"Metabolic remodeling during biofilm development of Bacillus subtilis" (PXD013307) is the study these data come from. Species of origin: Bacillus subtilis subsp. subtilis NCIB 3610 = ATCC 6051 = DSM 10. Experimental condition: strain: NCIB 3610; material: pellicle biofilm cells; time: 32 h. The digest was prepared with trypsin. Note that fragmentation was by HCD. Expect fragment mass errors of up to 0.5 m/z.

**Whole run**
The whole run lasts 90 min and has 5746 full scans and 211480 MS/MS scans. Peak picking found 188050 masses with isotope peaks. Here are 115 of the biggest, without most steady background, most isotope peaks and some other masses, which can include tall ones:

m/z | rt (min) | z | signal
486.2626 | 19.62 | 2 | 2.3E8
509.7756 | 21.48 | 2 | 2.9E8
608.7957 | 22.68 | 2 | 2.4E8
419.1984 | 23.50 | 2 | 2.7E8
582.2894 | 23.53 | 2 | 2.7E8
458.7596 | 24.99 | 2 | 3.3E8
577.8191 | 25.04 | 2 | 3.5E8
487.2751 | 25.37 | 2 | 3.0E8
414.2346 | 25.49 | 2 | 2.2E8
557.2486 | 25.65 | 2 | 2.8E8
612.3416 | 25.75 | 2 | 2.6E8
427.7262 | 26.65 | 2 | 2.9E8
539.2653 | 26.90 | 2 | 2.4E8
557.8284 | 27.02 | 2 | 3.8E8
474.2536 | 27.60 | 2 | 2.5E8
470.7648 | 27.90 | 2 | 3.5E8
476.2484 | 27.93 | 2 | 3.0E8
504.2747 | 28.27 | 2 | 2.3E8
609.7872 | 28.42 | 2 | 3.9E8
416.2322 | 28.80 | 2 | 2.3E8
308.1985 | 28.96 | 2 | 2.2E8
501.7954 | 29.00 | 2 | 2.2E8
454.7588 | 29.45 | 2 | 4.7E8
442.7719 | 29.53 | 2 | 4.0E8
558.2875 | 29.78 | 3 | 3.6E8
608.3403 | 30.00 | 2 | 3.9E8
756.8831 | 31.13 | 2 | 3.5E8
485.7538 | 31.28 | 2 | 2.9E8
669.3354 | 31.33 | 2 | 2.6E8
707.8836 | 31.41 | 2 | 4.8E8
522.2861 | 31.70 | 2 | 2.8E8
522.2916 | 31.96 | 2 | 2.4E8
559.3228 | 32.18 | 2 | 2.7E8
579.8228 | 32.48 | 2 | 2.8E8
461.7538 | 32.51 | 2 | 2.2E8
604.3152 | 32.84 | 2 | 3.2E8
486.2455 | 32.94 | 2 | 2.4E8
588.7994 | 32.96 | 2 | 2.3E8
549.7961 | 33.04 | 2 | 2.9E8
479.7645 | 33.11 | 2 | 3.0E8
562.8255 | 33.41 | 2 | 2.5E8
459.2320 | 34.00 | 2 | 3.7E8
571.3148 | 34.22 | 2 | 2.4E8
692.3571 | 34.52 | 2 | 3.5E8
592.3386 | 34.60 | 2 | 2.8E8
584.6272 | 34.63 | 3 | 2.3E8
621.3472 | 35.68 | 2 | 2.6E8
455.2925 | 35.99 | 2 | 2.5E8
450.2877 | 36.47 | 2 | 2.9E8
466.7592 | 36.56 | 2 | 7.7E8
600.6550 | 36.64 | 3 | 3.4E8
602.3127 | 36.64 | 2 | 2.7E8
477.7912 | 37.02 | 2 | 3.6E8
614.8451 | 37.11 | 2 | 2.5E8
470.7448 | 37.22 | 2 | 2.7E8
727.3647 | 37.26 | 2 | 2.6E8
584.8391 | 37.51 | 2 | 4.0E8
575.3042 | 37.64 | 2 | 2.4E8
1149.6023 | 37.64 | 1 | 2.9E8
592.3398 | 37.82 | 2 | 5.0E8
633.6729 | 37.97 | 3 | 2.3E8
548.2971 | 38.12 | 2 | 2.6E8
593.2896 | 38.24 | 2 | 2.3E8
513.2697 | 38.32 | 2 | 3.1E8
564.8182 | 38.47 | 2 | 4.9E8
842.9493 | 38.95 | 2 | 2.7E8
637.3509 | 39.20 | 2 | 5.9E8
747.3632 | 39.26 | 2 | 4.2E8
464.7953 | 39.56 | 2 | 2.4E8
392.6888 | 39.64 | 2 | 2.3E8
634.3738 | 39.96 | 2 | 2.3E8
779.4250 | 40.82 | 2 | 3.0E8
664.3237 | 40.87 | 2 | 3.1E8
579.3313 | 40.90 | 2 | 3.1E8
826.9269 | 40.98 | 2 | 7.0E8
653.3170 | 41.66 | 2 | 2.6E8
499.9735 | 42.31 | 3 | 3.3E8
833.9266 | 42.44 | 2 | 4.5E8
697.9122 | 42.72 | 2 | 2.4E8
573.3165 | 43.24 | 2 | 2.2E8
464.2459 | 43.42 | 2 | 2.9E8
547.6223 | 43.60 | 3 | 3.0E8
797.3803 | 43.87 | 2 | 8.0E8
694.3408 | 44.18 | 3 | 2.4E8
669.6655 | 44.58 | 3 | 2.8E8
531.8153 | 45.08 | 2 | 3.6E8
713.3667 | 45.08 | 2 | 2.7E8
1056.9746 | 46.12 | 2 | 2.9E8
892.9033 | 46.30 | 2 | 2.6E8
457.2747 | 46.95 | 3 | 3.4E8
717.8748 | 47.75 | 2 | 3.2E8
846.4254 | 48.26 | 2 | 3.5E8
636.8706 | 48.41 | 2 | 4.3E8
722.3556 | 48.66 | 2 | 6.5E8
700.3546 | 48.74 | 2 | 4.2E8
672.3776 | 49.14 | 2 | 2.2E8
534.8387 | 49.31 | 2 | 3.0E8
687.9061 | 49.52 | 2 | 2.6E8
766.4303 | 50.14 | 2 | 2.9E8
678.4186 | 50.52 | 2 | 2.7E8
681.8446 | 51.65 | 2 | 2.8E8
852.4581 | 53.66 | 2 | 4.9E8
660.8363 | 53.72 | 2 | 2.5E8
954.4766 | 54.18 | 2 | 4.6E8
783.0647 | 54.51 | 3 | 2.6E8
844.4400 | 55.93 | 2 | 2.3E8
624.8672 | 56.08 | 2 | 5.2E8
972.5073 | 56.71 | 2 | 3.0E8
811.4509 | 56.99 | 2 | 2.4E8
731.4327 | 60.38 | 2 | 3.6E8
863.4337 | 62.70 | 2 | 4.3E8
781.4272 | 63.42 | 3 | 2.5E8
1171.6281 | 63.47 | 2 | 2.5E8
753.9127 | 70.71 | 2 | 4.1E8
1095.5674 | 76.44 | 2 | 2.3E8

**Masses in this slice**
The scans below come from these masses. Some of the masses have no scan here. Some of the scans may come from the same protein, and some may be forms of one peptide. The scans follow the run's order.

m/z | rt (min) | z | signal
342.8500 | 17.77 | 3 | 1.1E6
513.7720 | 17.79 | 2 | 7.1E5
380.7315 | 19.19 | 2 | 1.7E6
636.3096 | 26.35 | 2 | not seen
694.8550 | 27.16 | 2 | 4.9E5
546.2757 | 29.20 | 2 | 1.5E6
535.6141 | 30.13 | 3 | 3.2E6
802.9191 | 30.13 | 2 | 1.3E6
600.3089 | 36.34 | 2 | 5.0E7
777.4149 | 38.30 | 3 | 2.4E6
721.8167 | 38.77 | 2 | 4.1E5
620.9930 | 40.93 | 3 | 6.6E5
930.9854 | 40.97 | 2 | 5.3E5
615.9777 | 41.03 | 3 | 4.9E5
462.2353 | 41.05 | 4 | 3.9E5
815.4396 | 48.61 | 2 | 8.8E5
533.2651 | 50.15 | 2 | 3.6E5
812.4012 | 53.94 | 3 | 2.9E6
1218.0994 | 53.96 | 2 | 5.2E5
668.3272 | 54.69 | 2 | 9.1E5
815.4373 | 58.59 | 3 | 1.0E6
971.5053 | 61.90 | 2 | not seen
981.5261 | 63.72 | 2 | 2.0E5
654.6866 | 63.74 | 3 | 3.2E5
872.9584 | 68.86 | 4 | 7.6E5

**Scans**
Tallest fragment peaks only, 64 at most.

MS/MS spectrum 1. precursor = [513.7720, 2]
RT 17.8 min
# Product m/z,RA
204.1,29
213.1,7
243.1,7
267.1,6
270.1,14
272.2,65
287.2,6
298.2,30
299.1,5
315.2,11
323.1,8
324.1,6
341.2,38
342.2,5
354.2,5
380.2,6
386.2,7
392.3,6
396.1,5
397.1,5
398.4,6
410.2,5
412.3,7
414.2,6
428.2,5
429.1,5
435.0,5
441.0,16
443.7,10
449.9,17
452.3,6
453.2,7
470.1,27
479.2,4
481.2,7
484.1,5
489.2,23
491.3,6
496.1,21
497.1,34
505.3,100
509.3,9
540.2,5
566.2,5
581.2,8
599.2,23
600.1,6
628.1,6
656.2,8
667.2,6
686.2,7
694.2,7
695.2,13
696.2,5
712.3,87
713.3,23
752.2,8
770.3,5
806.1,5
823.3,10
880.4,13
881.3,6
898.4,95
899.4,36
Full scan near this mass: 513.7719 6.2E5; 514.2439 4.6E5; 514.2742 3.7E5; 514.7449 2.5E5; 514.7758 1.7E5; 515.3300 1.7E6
ID: KWLEEHGK
Confidence in the match: confident
Explained peaks: 204.1: y_2, 287.2: a_2, 298.2: b_2-17, 315.2: b_2, 323.1: y_3-18, 341.2: y_3, 410.2: b_3-18, 428.2: b_3, 449.9: y_7^2, 452.3: y_4-18, 453.2: y_4-17, 470.1: y_4, 540.2: b_4-17, 581.2: y_5-18, 599.2: y_5, 600.1: y_5 iso1, 686.2: b_5, 694.2: y_6-18, 695.2: y_6-17, 696.2: y_6-17 iso1, 712.3: y_6, 713.3: y_6 iso1, 823.3: b_6, 880.4: b_7, 898.4: y_7, 899.4: y_7 iso1

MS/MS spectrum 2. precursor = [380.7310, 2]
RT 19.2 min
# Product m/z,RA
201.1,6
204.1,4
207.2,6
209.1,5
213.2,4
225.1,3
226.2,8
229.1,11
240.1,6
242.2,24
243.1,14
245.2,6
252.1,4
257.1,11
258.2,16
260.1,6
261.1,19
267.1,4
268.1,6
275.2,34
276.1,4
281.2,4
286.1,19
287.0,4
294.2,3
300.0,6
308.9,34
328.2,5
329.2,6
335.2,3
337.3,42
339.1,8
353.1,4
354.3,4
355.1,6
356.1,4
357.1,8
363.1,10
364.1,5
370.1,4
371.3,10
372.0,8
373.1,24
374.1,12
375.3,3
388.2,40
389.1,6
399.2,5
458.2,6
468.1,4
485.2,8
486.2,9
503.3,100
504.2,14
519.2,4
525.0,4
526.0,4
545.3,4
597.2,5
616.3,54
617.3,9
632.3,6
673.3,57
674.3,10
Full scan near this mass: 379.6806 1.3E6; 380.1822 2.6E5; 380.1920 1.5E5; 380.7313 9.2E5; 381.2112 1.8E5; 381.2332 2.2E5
ID: SGLDLKK
Confidence in the match: confident
Explained peaks: 240.1: b_3-18, 257.1: y_2-18, 258.2: b_3 or y_2-17, 275.2: y_2, 308.9: y_5^2, 337.3: y_6^2, 355.1: b_4-18, 373.1: b_4, 388.2: y_3, 389.1: y_3 iso1, 468.1: b_5-18, 485.2: y_4-18, 486.2: b_5, 503.3: y_4, 504.2: y_4 iso1, 616.3: y_5, 617.3: y_5 iso1, 673.3: y_6, 674.3: y_6 iso1

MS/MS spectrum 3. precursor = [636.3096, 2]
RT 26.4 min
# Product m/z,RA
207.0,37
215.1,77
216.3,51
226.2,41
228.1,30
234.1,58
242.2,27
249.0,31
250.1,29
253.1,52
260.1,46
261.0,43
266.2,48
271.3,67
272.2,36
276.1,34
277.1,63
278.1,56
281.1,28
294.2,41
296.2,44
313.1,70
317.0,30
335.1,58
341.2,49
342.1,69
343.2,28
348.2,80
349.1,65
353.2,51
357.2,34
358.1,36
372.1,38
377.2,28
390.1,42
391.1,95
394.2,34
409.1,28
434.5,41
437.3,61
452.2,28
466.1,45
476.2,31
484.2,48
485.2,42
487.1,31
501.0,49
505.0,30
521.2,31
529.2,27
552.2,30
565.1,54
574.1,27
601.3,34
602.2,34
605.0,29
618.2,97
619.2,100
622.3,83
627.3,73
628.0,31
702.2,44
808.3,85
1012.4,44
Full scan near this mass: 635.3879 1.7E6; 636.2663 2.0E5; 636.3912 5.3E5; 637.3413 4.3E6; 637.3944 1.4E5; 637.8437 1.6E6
ID: SATGFSVSTEASK
Confidence in the match: confident
Explained peaks: 234.1: y_2, 242.2: b_3-18, 260.1: b_3, 317.0: b_4, 622.3: y_6, 627.3: parent-18^2, 808.3: y_8, 1012.4: y_10

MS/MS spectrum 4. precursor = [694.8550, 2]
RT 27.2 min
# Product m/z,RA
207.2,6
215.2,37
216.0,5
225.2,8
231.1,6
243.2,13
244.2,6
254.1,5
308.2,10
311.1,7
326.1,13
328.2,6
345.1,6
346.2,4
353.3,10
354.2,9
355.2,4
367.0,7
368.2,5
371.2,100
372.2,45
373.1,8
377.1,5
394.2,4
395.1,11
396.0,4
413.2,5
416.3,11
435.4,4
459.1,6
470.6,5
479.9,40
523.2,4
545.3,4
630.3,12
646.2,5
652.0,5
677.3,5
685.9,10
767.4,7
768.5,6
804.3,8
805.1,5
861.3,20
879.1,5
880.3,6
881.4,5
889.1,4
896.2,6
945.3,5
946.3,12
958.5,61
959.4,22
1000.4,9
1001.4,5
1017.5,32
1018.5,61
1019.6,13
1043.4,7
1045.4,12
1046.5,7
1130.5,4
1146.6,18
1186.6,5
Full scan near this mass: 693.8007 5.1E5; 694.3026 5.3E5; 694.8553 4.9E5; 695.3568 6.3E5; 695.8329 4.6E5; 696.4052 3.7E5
ID: EITSPGGTTEAGLR
Confidence in the match: confident
Explained peaks: 215.2: a_2, 225.2: b_2-18, 243.2: b_2, 326.1: b_3-18, 328.2: y_3-17, 345.1: y_3, 413.2: b_4-18, 416.3: y_4, 479.9: y_10^2, 545.3: y_5, 630.3: y_13^2, 646.2: y_6, 685.9: parent-18^2, 804.3: y_8, 805.1: y_8 iso1, 861.3: y_9, 958.5: y_10, 959.4: y_10 iso1, 1045.4: y_11, 1046.5: y_11 iso1, 1146.6: y_12, 1186.6: a_13

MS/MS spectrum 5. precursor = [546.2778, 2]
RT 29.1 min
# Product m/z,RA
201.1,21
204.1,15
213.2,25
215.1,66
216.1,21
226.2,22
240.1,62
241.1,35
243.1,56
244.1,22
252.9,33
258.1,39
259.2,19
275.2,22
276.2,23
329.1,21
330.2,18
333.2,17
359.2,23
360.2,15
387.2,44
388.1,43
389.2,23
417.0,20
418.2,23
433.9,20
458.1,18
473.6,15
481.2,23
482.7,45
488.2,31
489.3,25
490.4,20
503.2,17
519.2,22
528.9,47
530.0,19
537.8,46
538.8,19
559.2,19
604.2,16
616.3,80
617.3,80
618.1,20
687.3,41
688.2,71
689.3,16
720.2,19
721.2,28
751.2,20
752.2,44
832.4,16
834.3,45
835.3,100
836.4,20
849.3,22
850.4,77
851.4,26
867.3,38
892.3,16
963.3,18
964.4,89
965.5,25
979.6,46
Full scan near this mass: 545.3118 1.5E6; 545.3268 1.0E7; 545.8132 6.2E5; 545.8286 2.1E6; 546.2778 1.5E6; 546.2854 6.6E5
ID: EQFAGAALER
Confidence in the match: confident
Explained peaks: 240.1: b_2-18, 258.1: b_2, 387.2: b_3-18, 417.0: y_3, 458.1: b_4-18, 488.2: y_4, 559.2: y_5, 604.2: b_6, 616.3: y_6, 687.3: y_7, 834.3: y_8

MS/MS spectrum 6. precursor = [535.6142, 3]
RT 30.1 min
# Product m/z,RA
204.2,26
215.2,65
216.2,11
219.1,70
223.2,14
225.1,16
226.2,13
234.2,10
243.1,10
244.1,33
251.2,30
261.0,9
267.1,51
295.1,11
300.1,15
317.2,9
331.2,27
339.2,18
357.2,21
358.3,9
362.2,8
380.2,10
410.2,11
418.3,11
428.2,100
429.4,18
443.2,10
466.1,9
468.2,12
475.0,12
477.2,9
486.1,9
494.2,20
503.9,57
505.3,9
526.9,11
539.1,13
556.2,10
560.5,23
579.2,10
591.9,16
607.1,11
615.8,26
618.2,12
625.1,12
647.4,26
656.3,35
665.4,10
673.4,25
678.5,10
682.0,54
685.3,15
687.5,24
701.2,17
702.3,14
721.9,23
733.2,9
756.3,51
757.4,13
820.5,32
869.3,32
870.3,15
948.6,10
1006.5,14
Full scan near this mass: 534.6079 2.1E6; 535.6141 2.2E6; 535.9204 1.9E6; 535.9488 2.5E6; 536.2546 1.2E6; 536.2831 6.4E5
ID: EINEIHIAEQPPSK
Confidence in the match: confident
Explained peaks: 215.2: a_2, 225.1: b_2-18, 234.2: y_2, 243.1: b_2, 331.2: y_3, 339.2: b_3-18, 357.2: b_3, 428.2: y_4, 429.4: y_4 iso1, 468.2: b_4-18, 486.1: b_4, 503.9: y_9^2, 556.2: y_5, 560.5: y_10^2, 625.1: y_11^2, 682.0: y_12^2, 685.3: y_6, 756.3: y_7, 757.4: y_7 iso1, 869.3: y_8, 870.3: y_8 iso1, 1006.5: y_9

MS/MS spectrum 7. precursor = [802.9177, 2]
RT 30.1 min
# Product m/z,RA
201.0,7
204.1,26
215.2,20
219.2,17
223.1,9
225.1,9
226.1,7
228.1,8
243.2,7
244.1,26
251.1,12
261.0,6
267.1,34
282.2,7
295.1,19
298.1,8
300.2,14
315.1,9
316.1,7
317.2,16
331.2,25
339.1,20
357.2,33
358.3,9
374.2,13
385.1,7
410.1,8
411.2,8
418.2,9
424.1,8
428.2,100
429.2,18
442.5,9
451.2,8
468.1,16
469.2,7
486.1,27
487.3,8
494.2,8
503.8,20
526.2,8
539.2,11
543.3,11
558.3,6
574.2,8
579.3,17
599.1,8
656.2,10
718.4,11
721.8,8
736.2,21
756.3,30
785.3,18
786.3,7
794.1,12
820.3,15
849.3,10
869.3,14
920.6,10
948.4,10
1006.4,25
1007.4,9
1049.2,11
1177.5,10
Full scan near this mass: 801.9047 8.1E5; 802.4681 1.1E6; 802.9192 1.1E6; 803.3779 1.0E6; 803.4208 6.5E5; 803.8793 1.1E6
Same neutral mass as scan 6, at another charge and at about the same time. Recurring here: that scan's b_3, b_4, y_3, y_4, y_7, y_8, y_9 and y_9^2.
ID: EINEIHIAEQPPSK
Confidence in the match: confident
Explained peaks: 215.2: a_2, 225.1: b_2-18, 243.2: b_2, 331.2: y_3, 339.1: b_3-18, 357.2: b_3, 358.3: b_3 iso1, 410.1: y_4-18, 428.2: y_4, 429.2: y_4 iso1, 468.1: b_4-18, 486.1: b_4, 487.3: b_4 iso1, 503.8: y_9^2, 539.2: y_5-17, 599.1: b_5, 718.4: b_6-18, 736.2: b_6, 756.3: y_7, 794.1: parent-18^2, 849.3: b_7, 869.3: y_8, 1006.4: y_9, 1007.4: y_9 iso1, 1177.5: b_10

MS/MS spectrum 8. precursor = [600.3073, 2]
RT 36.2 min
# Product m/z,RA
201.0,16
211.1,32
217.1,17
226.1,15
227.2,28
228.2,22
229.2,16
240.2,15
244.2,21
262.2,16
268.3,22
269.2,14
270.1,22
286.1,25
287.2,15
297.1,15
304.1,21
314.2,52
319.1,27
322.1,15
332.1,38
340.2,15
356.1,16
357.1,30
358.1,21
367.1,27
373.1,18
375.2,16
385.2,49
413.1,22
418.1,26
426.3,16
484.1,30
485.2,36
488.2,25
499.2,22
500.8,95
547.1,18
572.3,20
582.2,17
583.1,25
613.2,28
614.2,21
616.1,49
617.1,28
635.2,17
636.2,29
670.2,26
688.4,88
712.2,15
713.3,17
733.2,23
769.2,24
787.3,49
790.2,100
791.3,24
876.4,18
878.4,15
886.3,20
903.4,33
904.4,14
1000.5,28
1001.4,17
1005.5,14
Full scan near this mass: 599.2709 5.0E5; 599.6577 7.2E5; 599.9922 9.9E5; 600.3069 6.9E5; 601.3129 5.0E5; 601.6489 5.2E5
ID: AGAPIGWEVGDK
Confidence in the match: confident
Explained peaks: 262.2: y_2, 297.1: b_4, 319.1: y_3, 367.1: y_6^2, 418.1: y_4, 500.8: y_9^2, 547.1: y_5, 635.2: b_7-18, 733.2: y_6, 790.2: y_7, 791.3: y_7 iso1, 903.4: y_8, 904.4: y_8 iso1, 1000.5: y_9, 1001.4: y_9 iso1

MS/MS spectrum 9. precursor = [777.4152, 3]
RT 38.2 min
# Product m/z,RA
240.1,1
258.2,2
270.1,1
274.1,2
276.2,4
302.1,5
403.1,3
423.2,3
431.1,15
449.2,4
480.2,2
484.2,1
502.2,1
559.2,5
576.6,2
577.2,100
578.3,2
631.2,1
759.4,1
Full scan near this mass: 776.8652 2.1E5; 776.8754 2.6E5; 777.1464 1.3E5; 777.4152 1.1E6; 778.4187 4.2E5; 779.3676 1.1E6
ID: unidentified

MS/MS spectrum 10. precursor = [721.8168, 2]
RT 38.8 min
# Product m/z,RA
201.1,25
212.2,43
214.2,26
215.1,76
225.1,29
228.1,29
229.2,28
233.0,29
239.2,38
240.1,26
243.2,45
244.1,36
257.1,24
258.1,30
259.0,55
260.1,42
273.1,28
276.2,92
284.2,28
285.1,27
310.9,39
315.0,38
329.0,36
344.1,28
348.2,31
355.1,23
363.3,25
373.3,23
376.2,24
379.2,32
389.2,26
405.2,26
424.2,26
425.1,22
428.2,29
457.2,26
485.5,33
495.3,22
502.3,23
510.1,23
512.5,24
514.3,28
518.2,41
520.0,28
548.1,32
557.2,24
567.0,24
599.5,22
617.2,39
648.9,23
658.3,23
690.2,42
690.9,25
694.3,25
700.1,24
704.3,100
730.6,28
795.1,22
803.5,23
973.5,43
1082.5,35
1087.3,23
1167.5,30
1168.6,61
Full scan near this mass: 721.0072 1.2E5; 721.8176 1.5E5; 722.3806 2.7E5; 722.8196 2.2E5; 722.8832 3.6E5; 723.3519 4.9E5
ID: no reliable match

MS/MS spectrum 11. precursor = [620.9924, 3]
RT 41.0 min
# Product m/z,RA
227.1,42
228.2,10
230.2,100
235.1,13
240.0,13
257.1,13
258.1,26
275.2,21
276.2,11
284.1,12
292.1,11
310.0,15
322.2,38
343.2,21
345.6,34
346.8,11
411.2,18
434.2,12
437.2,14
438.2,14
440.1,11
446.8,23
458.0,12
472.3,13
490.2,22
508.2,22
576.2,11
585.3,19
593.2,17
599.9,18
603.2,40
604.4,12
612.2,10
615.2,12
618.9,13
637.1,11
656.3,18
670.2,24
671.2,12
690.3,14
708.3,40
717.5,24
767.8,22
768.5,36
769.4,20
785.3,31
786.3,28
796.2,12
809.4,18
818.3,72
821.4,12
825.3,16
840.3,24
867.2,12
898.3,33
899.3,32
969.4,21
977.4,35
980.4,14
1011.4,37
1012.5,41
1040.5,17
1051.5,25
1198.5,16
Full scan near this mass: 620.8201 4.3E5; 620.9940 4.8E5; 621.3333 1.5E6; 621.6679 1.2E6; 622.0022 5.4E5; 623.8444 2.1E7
ID: HLDAVTAIAGSGPAYVYR
Confidence in the match: confident
Explained peaks: 411.2: b_8^2, 437.2: y_3 or b_4, 446.8: b_9^2, 615.2: parent-18^3, 690.3: b_7-18, 708.3: b_7, 768.5: y_6, 769.4: y_6 iso1, 821.4: b_8, 825.3: y_7, 969.4: y_9, 1040.5: y_10

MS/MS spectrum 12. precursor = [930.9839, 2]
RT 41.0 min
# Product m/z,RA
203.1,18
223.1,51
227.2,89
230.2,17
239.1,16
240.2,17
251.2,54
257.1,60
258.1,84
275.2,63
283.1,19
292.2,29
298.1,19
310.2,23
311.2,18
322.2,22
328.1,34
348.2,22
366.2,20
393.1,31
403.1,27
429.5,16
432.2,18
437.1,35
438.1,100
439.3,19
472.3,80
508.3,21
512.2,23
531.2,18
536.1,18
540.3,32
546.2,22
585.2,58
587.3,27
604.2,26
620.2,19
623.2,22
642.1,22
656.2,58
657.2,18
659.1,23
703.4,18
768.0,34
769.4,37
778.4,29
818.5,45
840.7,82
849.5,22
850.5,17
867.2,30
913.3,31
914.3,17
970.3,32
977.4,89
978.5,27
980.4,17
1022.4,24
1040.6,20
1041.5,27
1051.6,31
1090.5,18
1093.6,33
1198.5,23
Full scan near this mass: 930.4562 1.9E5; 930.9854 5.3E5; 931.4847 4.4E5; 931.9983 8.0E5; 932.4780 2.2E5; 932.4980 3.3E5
ID: HLDAVTAIAGSGPAYVYR
Confidence in the match: probable
Explained peaks: 223.1: a_2, 251.2: b_2, 348.2: b_3-18, 366.2: b_3, 437.1: y_3 or b_4, 508.3: a_5, 536.1: b_5, 1022.4: y_10-18, 1040.6: y_10, 1093.6: b_12

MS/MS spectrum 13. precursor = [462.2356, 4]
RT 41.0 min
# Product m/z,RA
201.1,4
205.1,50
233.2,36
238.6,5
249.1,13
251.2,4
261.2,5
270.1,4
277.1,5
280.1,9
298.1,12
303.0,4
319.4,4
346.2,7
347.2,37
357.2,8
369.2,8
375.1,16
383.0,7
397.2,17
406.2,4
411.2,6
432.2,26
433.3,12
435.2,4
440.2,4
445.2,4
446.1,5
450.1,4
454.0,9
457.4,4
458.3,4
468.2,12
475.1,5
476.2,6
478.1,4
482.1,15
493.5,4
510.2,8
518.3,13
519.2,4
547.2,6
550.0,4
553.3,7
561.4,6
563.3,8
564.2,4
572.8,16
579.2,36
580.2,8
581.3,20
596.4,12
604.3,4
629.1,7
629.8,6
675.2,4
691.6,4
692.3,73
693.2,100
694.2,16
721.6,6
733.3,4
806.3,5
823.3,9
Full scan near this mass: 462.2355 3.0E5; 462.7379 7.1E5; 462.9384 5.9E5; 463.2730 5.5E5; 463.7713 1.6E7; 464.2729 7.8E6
ID: FEEAIIHC(+57.02)IEETAKR
Confidence in the match: probable
Explained peaks: 249.1: a_2, 277.1: b_2, 357.2: y_3-17, 406.2: b_3, 572.8: y_9^2, 604.3: y_5, 733.3: y_6

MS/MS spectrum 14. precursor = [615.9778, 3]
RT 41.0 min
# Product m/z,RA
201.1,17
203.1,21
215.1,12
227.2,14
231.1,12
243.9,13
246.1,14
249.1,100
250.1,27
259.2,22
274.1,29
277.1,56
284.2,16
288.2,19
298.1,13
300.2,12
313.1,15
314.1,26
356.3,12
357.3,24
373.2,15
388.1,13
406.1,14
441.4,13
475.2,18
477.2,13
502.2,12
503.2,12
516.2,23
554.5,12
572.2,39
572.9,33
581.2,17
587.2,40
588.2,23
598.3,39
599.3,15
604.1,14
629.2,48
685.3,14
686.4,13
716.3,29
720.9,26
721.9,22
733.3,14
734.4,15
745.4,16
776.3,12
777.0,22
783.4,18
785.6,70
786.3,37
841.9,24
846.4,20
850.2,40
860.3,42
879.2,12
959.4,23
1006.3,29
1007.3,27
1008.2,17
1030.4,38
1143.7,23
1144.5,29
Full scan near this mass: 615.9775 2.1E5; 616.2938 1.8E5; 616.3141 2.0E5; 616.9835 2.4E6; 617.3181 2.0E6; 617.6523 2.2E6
Same neutral mass as scan 13, at another charge and at about the same time. Shared peaks include that scan's b_2, b_3, y_5 and y_6.
ID: FEEAIIHC(+57.02)IEETAKR
Confidence in the match: confident
Explained peaks: 249.1: a_2, 259.2: b_2-18, 277.1: b_2, 356.3: y_3-18, 357.3: y_3-17, 388.1: b_3-18, 406.1: b_3, 475.2: y_4, 477.2: b_4, 572.2: y_9^2, 604.1: y_5, 629.2: y_10^2, 685.3: y_11^2 or b_6-18, 716.3: y_6-17, 720.9: y_12^2, 733.3: y_6, 785.6: y_13^2, 846.4: y_7, 850.2: y_14^2, 1006.3: y_8, 1143.7: y_9

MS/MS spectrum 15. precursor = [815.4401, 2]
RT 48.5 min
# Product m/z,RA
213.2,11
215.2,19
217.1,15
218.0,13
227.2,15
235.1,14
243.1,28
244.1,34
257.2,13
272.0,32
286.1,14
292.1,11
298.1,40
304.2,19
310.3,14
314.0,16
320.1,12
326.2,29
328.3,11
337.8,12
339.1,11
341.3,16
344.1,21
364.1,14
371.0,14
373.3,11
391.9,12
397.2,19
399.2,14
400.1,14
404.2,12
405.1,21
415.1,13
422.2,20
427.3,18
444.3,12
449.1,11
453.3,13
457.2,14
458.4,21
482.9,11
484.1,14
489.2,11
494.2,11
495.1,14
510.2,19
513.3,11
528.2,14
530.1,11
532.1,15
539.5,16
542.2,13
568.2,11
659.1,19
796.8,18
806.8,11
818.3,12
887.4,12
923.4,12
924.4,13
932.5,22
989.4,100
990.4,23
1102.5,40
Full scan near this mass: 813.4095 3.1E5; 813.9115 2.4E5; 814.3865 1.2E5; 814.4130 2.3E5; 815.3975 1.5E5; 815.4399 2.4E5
ID: ALLETIGDATLVEER
Confidence in the match: confident
Explained peaks: 298.1: b_3, 304.2: y_2, 399.2: a_4, 415.1: y_3-18, 427.3: b_4, 510.2: b_5-18, 528.2: b_5, 532.1: y_4, 932.5: y_8, 989.4: y_9, 990.4: y_9 iso1, 1102.5: y_10

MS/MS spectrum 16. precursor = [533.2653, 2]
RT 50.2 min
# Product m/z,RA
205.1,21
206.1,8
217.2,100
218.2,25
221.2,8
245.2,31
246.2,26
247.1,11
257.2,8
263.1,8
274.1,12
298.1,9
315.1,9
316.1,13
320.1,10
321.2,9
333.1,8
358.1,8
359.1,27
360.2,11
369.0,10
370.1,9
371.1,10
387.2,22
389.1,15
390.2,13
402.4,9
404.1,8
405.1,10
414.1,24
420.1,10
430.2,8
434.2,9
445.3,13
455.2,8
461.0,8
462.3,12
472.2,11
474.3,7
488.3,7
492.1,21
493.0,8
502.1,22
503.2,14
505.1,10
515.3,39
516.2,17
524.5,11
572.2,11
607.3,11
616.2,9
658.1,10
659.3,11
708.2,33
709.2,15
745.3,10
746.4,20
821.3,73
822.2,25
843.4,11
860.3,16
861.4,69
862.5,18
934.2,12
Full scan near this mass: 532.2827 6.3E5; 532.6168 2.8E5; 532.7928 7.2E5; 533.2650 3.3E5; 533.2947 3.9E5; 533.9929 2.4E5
ID: MILTDWMR
Confidence in the match: likely
Explained peaks: 217.2: a_2, 245.2: b_2, 358.1: b_3, 474.3: y_3-18, 492.1: y_3, 493.0: y_3 iso1, 607.3: y_4, 708.2: y_5, 709.2: y_5 iso1, 821.3: y_6, 822.2: y_6 iso1, 934.2: y_7

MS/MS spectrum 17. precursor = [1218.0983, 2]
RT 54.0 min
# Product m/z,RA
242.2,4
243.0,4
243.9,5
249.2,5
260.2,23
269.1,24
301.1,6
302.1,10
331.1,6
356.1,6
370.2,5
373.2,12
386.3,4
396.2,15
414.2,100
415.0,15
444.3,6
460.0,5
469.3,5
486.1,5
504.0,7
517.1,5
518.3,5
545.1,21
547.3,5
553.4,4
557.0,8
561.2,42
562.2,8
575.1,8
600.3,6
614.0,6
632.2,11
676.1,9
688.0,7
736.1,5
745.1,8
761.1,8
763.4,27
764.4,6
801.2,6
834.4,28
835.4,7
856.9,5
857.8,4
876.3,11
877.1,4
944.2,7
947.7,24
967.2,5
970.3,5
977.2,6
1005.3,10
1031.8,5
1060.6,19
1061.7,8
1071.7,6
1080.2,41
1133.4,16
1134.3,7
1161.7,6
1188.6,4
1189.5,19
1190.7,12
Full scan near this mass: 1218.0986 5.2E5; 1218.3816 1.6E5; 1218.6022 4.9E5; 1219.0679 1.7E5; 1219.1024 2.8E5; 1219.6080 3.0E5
ID: LYHMSEDEQLELLASDGMLIK
Confidence in the match: confident
Explained peaks: 242.2: y_2-18, 249.2: a_2, 260.2: y_2, 356.1: y_3-17, 373.2: y_3, 396.2: b_3-18, 414.2: b_3, 415.0: b_3 iso1, 517.1: a_4, 545.1: b_4, 561.2: y_5, 562.2: y_5 iso1, 632.2: b_5, 761.1: b_6, 763.4: y_7, 764.4: y_7 iso1, 834.4: y_8, 835.4: y_8 iso1, 876.3: b_7, 877.1: b_7 iso1, 977.2: a_8, 1005.3: b_8, 1060.6: y_10, 1061.7: y_10 iso1, 1080.2: y_19^2, 1133.4: b_9, 1134.3: b_9 iso1, 1161.7: y_20^2, 1189.5: y_11

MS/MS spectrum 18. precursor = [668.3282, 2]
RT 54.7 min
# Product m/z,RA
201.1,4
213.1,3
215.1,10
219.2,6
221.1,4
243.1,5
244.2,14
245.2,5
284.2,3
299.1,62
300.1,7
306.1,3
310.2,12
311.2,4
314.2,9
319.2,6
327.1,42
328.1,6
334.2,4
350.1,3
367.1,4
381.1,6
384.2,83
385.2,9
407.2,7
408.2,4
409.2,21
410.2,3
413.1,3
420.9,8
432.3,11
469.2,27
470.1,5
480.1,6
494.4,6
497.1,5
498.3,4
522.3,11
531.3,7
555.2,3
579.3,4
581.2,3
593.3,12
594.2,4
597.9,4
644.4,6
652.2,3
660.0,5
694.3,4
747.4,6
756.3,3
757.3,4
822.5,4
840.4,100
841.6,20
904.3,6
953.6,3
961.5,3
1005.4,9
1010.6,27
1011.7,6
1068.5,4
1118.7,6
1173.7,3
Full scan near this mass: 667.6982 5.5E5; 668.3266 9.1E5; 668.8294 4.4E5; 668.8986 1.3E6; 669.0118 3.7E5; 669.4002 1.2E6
ID: MSLTFYWYPK
Confidence in the match: probable
Explained peaks: 201.1: b_2-18, 219.2: b_2, 244.2: y_2, 314.2: b_3-18, 407.2: y_3, 593.3: y_4, 594.2: y_4 iso1, 756.3: y_5

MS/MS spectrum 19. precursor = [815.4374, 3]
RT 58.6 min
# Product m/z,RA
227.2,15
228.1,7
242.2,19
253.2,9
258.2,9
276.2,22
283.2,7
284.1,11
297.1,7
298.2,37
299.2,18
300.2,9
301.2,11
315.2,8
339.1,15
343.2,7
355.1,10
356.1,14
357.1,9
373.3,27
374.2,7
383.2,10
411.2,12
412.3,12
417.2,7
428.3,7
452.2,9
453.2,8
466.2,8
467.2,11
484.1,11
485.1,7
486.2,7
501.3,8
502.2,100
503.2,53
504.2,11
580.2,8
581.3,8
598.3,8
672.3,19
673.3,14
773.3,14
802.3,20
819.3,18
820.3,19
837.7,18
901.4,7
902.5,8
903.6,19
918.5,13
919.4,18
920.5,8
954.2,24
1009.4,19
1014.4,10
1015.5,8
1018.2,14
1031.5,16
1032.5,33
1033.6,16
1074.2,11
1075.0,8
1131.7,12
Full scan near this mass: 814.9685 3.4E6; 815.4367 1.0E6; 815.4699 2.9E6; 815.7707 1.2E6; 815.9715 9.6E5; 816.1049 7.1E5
ID: ALILQTMAGATDMLLQSGKQPEK
Confidence in the match: confident
Explained peaks: 258.2: y_2-18, 276.2: y_2, 298.2: b_3, 315.2: y_5^2, 355.1: y_3-18, 356.1: y_3-17, 373.3: y_3, 374.2: y_3 iso1, 411.2: b_4, 501.3: y_4, 773.3: y_7 or y_14^2, 802.3: y_15^2, 837.7: y_16^2, 901.4: y_8, 1014.4: y_9, 1015.5: y_9 iso1, 1074.2: y_20^2

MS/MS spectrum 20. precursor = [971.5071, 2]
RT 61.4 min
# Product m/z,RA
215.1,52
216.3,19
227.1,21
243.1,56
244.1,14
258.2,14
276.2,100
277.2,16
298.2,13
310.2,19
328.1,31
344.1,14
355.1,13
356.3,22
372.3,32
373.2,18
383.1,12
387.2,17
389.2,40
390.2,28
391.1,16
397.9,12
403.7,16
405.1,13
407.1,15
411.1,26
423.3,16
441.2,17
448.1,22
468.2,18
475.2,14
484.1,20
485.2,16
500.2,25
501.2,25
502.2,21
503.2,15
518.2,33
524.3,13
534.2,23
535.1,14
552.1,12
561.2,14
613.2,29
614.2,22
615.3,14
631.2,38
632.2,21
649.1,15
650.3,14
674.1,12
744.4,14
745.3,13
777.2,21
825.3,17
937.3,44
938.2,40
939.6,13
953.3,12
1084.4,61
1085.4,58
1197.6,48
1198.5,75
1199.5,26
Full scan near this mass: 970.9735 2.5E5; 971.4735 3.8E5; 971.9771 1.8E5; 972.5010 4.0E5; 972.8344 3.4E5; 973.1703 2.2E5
ID: no reliable match

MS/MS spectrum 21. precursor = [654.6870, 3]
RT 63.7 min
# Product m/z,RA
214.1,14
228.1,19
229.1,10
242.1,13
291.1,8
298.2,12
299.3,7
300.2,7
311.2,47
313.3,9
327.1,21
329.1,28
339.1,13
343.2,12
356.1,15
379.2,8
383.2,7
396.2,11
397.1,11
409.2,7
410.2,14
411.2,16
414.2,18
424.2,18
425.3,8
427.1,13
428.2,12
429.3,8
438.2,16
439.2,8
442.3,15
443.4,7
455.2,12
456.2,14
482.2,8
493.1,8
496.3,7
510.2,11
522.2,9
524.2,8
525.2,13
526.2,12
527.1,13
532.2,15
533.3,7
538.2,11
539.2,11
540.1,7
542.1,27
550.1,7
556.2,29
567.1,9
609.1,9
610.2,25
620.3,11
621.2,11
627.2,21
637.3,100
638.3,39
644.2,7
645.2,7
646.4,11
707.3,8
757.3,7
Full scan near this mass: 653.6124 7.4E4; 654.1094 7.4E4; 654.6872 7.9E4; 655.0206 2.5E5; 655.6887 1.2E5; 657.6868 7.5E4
ID: ALILQTMAGATDMLLQSGK
Confidence in the match: probable
Explained peaks: 291.1: y_3, 298.2: b_3, 411.2: b_4, 532.2: y_5 or y_10^2

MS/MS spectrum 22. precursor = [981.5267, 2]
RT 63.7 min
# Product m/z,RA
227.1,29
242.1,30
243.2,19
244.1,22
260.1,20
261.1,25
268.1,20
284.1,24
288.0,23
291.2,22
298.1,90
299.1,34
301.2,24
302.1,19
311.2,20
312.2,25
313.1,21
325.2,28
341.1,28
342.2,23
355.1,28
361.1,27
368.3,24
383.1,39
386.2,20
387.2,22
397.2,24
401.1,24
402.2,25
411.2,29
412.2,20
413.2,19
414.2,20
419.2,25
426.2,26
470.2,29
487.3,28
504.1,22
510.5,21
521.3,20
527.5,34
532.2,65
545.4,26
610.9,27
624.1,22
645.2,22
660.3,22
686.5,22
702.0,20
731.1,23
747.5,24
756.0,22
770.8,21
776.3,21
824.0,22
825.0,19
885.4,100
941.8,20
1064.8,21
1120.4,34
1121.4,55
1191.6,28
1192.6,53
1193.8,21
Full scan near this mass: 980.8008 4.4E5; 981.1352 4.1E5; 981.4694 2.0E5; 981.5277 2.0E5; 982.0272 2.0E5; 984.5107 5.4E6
The same neutral mass as scan 21, in a different charge state and at about the same time. Recurring here: scan 21's b_3, b_4 and y_3.
ID: ALILQTMAGATDMLLQSGK
Confidence in the match: confident
Explained peaks: 291.2: y_3, 298.1: b_3, 383.1: a_4, 401.1: y_4-18, 402.2: y_4-17, 411.2: b_4, 419.2: y_4, 521.3: b_5-18, 532.2: y_5, 645.2: y_6, 776.3: y_7, 1120.4: y_11, 1191.6: y_12

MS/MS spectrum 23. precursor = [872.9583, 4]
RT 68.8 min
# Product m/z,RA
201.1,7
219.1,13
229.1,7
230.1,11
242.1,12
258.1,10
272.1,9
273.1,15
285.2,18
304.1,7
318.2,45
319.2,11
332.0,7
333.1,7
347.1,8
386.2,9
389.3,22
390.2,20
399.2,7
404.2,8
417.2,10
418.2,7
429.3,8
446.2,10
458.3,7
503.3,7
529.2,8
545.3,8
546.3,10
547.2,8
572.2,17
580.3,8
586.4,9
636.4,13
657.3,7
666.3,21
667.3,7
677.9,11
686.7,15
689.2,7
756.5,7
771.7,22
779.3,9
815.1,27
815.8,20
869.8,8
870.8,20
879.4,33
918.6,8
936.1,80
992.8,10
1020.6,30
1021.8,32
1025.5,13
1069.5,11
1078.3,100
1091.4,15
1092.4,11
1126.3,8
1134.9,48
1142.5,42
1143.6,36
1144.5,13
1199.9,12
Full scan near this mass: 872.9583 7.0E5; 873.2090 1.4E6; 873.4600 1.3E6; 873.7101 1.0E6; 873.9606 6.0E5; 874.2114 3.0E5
ID: IGFVGAGSMAEAMINGILQSGITKPEHIYITNR
Confidence in the match: confident
Explained peaks: 272.1: y_2-17, 318.2: b_3, 389.3: a_4, 399.2: b_4-18, 417.2: b_4, 446.2: a_5 or b_10^2, 503.3: y_4, 545.3: b_6, 666.3: y_5, 667.3: y_5 iso1, 689.2: b_8, 756.5: y_20^3, 771.7: y_13^2, 779.3: y_6, 815.1: y_14^2, 879.4: y_15^2, 1020.6: y_18^2 or b_11, 1091.4: b_12, 1092.4: b_12 iso1, 1142.5: y_9, 1143.6: y_9 iso1, 1199.9: y_21^2

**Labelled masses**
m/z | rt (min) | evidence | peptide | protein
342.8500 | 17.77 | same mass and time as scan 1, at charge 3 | KWLEEHGK | yusI
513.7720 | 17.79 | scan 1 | KWLEEHGK | yusI
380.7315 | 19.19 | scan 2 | SGLDLKK | yusI
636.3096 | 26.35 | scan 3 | SATGFSVSTEASK | proI
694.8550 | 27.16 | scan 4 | EITSPGGTTEAGLR | proI
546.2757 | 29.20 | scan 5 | EQFAGAALER | proI
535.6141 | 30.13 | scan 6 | EINEIHIAEQPPSK | yusI
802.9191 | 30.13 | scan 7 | EINEIHIAEQPPSK | yusI
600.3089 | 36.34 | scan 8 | AGAPIGWEVGDK | penP
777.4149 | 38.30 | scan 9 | unassigned | -
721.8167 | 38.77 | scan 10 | unassigned | -
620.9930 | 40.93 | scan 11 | HLDAVTAIAGSGPAYVYR | proI
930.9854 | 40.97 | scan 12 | HLDAVTAIAGSGPAYVYR | proI
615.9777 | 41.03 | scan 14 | FEEAIIHC(+57.02)IEETAKR | proI
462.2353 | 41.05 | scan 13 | FEEAIIHC(+57.02)IEETAKR | proI
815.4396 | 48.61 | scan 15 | ALLETIGDATLVEER | proI
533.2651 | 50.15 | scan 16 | MILTDWMR (uncertain) | penP, if the peptide is right
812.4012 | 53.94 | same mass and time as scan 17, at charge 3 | LYHMSEDEQLELLASDGMLIK | yusI
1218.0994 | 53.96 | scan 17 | LYHMSEDEQLELLASDGMLIK | yusI
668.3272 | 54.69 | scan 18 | MSLTFYWYPK | yusI
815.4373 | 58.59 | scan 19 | ALILQTMAGATDMLLQSGKQPEK | proI
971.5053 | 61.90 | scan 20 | unassigned | -
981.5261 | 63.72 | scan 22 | ALILQTMAGATDMLLQSGK | proI
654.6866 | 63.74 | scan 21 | ALILQTMAGATDMLLQSGK | proI
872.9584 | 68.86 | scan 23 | IGFVGAGSMAEAMINGILQSGITKPEHIYITNR | proI

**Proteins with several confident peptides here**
- Scans 1, 2, 6, 7, 17 and 18: 5 peptides of Uncharacterized protein YusI (yusI, O32175). These scans cover residues 1-10, 19-40, 50-56 and 74-94 of its 118 residues.
- Scans 3, 4, 5, 11, 12, 13, 14, 15, 19, 21, 22 and 23: 9 peptides of Pyrroline-5-carboxylate reductase 2 (proI, P54552). These scans cover residues 4-36, 128-140, 148-180, 201-223, 227-240, 247-261 and 267-276 of its 278 residues.